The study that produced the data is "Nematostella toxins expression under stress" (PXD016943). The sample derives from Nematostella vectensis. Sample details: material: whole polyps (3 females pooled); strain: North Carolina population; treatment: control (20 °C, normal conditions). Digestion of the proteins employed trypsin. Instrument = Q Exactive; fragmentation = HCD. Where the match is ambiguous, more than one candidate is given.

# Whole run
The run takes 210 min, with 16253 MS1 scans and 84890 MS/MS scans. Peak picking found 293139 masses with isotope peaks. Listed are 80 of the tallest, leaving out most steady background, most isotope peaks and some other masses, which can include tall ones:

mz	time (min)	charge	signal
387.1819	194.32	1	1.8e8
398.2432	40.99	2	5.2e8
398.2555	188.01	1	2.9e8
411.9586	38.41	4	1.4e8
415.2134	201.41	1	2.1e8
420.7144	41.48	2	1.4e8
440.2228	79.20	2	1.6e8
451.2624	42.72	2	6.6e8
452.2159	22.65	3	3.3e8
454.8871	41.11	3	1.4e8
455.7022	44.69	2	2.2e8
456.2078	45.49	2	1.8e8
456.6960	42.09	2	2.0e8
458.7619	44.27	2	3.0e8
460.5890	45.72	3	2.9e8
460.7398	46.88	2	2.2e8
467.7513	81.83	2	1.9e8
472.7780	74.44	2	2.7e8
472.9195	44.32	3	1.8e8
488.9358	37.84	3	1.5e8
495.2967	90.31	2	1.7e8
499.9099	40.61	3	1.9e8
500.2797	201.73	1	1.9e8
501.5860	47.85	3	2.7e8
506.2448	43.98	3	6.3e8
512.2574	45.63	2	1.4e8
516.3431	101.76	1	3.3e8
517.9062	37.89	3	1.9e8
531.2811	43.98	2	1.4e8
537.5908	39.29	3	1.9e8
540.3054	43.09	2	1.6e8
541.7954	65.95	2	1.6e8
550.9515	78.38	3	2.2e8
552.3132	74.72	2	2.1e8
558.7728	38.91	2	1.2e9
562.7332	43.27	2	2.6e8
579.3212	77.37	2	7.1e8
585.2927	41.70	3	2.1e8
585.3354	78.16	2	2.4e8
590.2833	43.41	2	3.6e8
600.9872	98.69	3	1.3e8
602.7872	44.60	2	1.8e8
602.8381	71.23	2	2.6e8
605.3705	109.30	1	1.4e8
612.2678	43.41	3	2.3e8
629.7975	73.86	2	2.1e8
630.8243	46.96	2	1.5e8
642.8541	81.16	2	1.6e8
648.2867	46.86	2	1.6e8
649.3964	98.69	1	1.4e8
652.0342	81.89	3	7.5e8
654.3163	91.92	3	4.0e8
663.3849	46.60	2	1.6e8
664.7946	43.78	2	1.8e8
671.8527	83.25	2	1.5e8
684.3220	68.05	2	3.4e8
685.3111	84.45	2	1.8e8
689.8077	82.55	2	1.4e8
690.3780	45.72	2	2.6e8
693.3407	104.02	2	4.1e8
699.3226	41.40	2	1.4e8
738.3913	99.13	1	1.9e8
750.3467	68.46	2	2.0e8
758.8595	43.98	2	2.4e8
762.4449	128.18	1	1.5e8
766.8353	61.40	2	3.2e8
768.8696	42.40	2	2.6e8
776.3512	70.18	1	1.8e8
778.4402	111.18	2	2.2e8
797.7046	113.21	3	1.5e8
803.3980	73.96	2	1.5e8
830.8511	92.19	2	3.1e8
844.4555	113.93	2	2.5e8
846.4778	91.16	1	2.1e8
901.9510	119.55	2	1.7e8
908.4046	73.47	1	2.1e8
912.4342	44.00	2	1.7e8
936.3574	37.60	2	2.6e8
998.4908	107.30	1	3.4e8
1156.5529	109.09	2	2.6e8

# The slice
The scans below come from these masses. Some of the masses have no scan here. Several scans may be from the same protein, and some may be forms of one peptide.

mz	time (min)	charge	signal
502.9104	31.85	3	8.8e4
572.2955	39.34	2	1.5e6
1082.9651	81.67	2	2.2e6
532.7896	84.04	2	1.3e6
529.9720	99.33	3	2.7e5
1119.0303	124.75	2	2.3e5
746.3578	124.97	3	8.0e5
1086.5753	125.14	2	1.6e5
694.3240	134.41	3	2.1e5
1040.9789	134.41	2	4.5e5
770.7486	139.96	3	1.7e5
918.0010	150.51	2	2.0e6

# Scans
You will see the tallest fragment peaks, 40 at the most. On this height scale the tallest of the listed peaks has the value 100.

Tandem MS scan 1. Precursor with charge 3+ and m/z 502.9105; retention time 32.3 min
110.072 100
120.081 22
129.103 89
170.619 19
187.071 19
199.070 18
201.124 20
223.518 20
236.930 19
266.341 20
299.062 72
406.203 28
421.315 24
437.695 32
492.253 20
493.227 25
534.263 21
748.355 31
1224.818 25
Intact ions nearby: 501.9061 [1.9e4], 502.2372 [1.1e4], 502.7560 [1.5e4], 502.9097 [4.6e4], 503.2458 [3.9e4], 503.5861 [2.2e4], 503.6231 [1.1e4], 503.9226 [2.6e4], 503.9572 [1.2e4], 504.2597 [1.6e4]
Rank 1: DAHNALHDVQSSGR, 0.90
Protein: PCI domain-containing protein (NEMVEDRAFT_v1g20376, A7S347)
Fragment ions: 110.072 [immonium H], 187.071 [b2], 406.203 [y4], 437.695 [b8^2], 534.263 [y5], 748.355 [y7]

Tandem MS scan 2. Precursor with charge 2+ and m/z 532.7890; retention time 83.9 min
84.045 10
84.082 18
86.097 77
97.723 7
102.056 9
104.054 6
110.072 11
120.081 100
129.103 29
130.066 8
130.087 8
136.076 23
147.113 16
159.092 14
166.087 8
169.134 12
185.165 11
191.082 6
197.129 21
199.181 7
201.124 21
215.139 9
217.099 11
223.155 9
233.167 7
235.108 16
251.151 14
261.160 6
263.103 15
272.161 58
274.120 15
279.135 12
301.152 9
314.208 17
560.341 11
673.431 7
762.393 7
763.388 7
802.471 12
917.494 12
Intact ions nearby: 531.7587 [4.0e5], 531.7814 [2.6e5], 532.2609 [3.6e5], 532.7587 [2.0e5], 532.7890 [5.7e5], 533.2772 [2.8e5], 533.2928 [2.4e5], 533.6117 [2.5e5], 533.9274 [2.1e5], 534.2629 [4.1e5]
Rank 1: FDELSNVIK, 0.99
Protein: PCI domain-containing protein (NEMVEDRAFT_v1g20376, A7S347)
Fragment ions: 84.045 [immonium E-H2O], 84.082 [immonium K-NH3], 86.097 [immonium L/I], 102.056 [immonium E], 120.081 [immonium F], 129.103 [y1-H2O], 130.087 [y1-NH3], 147.113 [y1], 201.124 [LS internal], 235.108 [a2], 263.103 [b2], 272.161 [y5-NH3^2], 301.152 [SNV internal], 560.341 [y5], 673.431 [y6], 802.471 [y7], 917.494 [y8]

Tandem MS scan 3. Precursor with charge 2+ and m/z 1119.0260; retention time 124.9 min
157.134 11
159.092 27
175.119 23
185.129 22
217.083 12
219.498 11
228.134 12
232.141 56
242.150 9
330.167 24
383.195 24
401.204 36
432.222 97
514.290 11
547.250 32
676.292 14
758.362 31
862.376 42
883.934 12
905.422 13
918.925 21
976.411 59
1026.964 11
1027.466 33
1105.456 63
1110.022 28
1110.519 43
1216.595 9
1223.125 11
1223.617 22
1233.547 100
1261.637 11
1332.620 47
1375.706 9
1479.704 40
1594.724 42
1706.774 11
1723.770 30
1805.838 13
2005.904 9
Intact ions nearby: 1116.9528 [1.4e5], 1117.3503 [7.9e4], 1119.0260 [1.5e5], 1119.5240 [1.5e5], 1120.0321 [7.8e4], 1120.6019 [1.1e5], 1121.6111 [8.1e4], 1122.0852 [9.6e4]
Rank 1: ALSELEDFVKENWEDAEGR, 0.99
Protein: PCI domain-containing protein (NEMVEDRAFT_v1g20376, A7S347)
Fragment ions: 157.134 [a2], 159.092 [immonium W], 175.119 [y1], 185.129 [b2], 217.083 [SE internal], 232.141 [y2], 330.167 [LSE internal], 383.195 [b4-H2O], 401.204 [b4], 432.222 [y4], 514.290 [b5], 547.250 [y5], 676.292 [y6], 758.362 [b7], 862.376 [y7], 905.422 [b8], 918.925 [y15^2], 976.411 [y8], 1026.964 [y17^2], 1105.456 [y9], 1110.022 [p-H2O^2], 1110.519 [p-NH3^2], 1233.547 [y10], 1261.637 [b11], 1332.620 [y11], 1479.704 [y12], 1594.724 [y13], 1723.770 [y14], 1805.838 [b15], 2005.904 [b17]

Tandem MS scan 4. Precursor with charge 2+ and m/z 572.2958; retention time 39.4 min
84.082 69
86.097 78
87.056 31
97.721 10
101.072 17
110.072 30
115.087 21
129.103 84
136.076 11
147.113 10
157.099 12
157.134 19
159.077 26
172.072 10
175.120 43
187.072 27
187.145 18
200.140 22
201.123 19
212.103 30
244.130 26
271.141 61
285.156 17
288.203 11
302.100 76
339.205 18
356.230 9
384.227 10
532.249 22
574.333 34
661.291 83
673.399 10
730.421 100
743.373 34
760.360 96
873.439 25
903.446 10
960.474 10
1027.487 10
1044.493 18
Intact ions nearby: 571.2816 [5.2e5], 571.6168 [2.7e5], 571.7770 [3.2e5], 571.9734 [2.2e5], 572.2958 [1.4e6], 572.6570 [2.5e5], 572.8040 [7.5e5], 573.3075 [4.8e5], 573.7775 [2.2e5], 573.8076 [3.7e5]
Rank 1: VGNLVENNER, 0.99
Protein: PCI domain-containing protein (NEMVEDRAFT_v1g20376, A7S347)
Fragment ions: 86.097 [immonium L/I], 87.056 [immonium N], 129.103 [a2], 157.099 [b2], 172.072 [GN internal], 175.120 [y1], 271.141 [b3], 285.156 [GNL internal], 356.230 [a4], 384.227 [b4], 532.249 [y4], 661.291 [y5], 760.360 [y6], 873.439 [y7], 1027.487 [y9-NH3]

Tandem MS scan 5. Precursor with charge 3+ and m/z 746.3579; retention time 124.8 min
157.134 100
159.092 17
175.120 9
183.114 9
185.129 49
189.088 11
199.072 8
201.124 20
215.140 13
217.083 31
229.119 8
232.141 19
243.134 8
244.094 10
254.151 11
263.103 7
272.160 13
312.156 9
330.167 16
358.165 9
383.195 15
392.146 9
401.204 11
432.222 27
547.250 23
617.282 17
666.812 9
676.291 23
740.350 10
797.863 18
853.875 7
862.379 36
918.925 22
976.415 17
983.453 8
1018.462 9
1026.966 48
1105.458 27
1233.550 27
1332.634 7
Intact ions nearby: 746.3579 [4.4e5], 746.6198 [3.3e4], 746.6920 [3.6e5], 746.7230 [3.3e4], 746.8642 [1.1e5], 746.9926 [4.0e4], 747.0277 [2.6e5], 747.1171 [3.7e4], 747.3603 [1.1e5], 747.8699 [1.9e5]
Same neutral mass as scan 3, in a different charge state and at about the same time. Shared peaks include scan 3's y6, y7, y8, y9, y10, y11, y15^2 and y17^2.
Rank 1: ALSELEDFVKENWEDAEGR, 0.99
Protein: PCI domain-containing protein (NEMVEDRAFT_v1g20376, A7S347)
Fragment ions: 157.134 [a2], 159.092 [immonium W], 175.120 [y1], 183.114 [LS-H2O internal], 185.129 [b2], 189.088 [SE-CO internal], 199.072 [SE-H2O internal], 201.124 [LS internal], 215.140 [EL-CO internal], 217.083 [SE internal], 232.141 [y2], 243.134 [EL internal], 244.094 [EN internal], 254.151 [b3-H2O], 263.103 [DF internal], 272.160 [b3], 312.156 [LSE-H2O internal], 330.167 [LSE internal], 358.165 [LED internal], 383.195 [b4-H2O], 392.146 [EDF internal], 401.204 [b4], 432.222 [y4], 547.250 [y5], 617.282 [y10^2], 666.812 [y11^2], 676.291 [y6], 740.350 [y12^2], 797.863 [y13^2], 853.875 [y14-NH3^2], 862.379 [y7], 918.925 [y15^2], 976.415 [y8], 983.453 [y16^2], 1018.462 [y17-NH3^2], 1026.966 [y17^2], 1105.458 [y9], 1233.550 [y10], 1332.634 [y11]

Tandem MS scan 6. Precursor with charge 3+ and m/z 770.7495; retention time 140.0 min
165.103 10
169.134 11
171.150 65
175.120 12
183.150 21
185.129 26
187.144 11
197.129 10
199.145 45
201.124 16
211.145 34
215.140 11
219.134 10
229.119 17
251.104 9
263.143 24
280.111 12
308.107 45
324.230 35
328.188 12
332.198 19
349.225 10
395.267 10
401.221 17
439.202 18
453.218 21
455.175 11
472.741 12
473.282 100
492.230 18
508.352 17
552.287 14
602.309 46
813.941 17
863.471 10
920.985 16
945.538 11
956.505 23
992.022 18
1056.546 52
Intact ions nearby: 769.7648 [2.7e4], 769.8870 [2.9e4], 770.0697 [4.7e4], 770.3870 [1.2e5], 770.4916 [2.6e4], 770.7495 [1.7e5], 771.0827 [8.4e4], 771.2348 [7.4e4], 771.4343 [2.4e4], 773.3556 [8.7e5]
Rank 1: VVEAADVILEVLDARDPIGC[+57.0215]R, 0.90
Protein: CP-type G domain-containing protein (NEMVEDRAFT_v1g88115, A7RNM6)
Fragment ions: 171.150 [a2], 175.120 [y1], 199.145 [b2], 328.188 [b3], 472.741 [y8^2], 602.309 [y5], 813.941 [y14^2], 863.471 [y15^2], 920.985 [y16^2], 956.505 [y17^2], 992.022 [y18^2], 1056.546 [y19^2]

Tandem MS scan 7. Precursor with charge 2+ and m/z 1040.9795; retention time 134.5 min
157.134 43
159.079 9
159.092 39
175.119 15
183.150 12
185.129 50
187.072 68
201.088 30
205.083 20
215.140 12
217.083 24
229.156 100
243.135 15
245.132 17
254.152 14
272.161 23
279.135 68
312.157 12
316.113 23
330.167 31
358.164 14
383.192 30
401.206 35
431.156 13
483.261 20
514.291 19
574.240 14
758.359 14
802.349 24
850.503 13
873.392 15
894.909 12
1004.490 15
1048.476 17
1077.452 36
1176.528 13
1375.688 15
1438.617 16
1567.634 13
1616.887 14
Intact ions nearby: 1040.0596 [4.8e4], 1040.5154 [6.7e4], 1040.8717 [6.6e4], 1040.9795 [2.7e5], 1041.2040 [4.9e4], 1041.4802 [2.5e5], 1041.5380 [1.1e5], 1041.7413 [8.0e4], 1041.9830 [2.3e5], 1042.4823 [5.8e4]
Against scan 3, the neutral mass is about 156.09 Da lighter. Shared peaks include scan 3's b2, b4, b5 and b7. Shifted by that mass: scan 3's y10 to 1077.452 (y9 here), y11 to 1176.528 (y10 here), y13 to 1438.617 (y12 here).
Rank 1: ALSELEDFVKENWEDAEG, 0.99
Protein: PCI domain-containing protein (NEMVEDRAFT_v1g20376, A7S347)
Fragment ions: 157.134 [a2], 159.092 [immonium W], 185.129 [b2], 187.072 [y2-H2O], 201.088 [AE internal], 205.083 [y2], 215.140 [EL-CO internal], 217.083 [SE internal], 243.135 [EL internal], 254.152 [b3-H2O], 272.161 [b3], 312.157 [LSE-H2O internal], 316.113 [EDA internal], 330.167 [LSE internal], 358.164 [LED internal], 383.192 [b4-H2O], 401.206 [b4], 431.156 [WED internal], 514.291 [b5], 758.359 [b7], 894.909 [b15-NH3^2], 1004.490 [b9], 1077.452 [y9], 1176.528 [y10], 1375.688 [b12], 1438.617 [y12]

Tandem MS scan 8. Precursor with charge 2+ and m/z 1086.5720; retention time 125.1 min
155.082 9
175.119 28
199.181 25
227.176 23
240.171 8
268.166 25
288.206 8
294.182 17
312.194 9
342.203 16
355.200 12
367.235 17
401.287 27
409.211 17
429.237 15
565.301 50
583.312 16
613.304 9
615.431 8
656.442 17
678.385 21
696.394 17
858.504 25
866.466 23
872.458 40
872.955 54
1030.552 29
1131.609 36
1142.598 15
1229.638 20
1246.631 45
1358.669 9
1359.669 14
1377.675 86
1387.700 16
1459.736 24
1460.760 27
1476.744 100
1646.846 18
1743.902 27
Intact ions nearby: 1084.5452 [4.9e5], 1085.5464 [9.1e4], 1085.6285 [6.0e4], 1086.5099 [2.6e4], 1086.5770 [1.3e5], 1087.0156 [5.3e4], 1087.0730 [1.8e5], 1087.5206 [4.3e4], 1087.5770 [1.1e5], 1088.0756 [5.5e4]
Rank 1: LLDSPGIVMDTGDSDAAIILR, 0.99
Protein: CP-type G domain-containing protein (NEMVEDRAFT_v1g88115, A7RNM6)
Fragment ions: 155.082 [PG internal], 175.119 [y1], 199.181 [a2], 227.176 [b2], 268.166 [PGI internal], 288.206 [y2], 342.203 [b3], 355.200 [SPGI internal], 367.235 [PGIV internal], 401.287 [y3], 429.237 [b4], 565.301 [b6-H2O], 583.312 [b6], 613.304 [PGIVMD internal], 656.442 [y6], 678.385 [b7-H2O], 696.394 [b7], 858.504 [y8], 872.458 [y17^2], 872.955 [y17^2 iso1], 1030.552 [y10], 1131.609 [y11], 1142.598 [b11], 1246.631 [y12], 1359.669 [y13-H2O], 1377.675 [y13], 1459.736 [y14-NH3], 1476.744 [y14], 1646.846 [y16], 1743.902 [y17]

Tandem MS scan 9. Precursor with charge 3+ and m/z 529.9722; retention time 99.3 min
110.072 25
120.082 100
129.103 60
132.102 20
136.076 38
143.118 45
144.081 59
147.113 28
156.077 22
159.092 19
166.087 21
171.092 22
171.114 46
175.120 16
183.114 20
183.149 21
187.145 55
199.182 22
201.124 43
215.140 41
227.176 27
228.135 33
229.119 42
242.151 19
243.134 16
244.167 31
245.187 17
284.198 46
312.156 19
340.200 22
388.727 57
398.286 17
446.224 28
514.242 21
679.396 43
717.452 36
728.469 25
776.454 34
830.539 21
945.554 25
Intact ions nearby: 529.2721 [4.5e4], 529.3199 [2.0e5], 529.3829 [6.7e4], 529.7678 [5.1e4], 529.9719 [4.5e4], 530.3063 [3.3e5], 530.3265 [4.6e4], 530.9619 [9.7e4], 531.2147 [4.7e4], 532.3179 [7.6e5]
Rank 1: AVVDKEGIPPFFIR, 0.90
Protein: PCI domain-containing protein (NEMVEDRAFT_v1g20376, A7S347)
Fragment ions: 120.082 [immonium F], 143.118 [a2], 171.114 [b2], 175.120 [y1], 340.200 [y5^2], 388.727 [y6^2], 679.396 [y5], 776.454 [y6]

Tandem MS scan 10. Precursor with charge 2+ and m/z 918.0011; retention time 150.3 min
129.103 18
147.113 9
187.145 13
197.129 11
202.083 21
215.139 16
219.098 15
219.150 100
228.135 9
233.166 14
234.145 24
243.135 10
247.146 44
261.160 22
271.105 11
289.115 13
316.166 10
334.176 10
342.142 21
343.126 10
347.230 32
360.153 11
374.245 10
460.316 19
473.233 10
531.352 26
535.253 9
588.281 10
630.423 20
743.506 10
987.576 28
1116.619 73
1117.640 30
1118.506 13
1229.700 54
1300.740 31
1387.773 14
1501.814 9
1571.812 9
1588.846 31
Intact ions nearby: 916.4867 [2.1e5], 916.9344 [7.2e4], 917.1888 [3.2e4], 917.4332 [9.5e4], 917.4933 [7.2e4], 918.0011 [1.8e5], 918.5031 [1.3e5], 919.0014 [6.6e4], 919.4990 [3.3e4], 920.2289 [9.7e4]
Rank 1: FVSNSAIEDEIVALLSK, 0.75
Fragment ions: 129.103 [y1-H2O], 147.113 [y1], 202.083 [SN internal], 215.139 [IE-CO internal], 219.150 [a2], 234.145 [y2], 243.135 [IE internal], 247.146 [b2], 271.105 [SNS-H2O internal], 289.115 [SNS internal], 316.166 [b3-H2O], 334.176 [b3], 347.230 [y3], 360.153 [SNSA internal], 460.316 [y4], 531.352 [y5], 535.253 [b5], 588.281 [b6-H2O], 630.423 [y6], 743.506 [y7], 987.576 [y9], 1116.619 [y10], 1229.700 [y11], 1300.740 [y12], 1387.773 [y13], 1501.814 [y14], 1571.812 [y15-NH3], 1588.846 [y15]

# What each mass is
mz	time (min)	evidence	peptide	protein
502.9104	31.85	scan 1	DAHNALHDVQSSGR	PCI domain-containing protein (A7S347)
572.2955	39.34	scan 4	VGNLVENNER	PCI domain-containing protein (A7S347)
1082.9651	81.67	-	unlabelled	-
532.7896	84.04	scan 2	FDELSNVIK	PCI domain-containing protein (A7S347)
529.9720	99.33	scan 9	AVVDKEGIPPFFIR	PCI domain-containing protein (A7S347)
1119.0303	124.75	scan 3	ALSELEDFVKENWEDAEGR	PCI domain-containing protein (A7S347)
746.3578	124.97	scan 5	ALSELEDFVKENWEDAEGR	PCI domain-containing protein (A7S347)
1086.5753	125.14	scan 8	LLDSPGIVMDTGDSDAAIILR	CP-type G domain-containing protein (A7RNM6)
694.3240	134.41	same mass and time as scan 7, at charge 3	ALSELEDFVKENWEDAEG	PCI domain-containing protein (A7S347)
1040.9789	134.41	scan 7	ALSELEDFVKENWEDAEG	PCI domain-containing protein (A7S347)
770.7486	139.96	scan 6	VVEAADVILEVLDARDPIGC[+57.0215]R	CP-type G domain-containing protein (A7RNM6)
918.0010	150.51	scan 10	FVSNSAIEDEIVALLSK (uncertain)	-

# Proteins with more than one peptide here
- Scans 1, 2, 3, 4, 5, 7 and 9: 6 peptides of PCI domain-containing protein (NEMVEDRAFT_v1g20376, A7S347). These scans cover residues 21-29, 59-91, 575-588 and 807-816 of its 825 residues.
- Scans 6 and 8: 2 peptides of CP-type G domain-containing protein (NEMVEDRAFT_v1g88115, A7RNM6). These scans cover residues 95-115 and 265-285 of its 398 residues.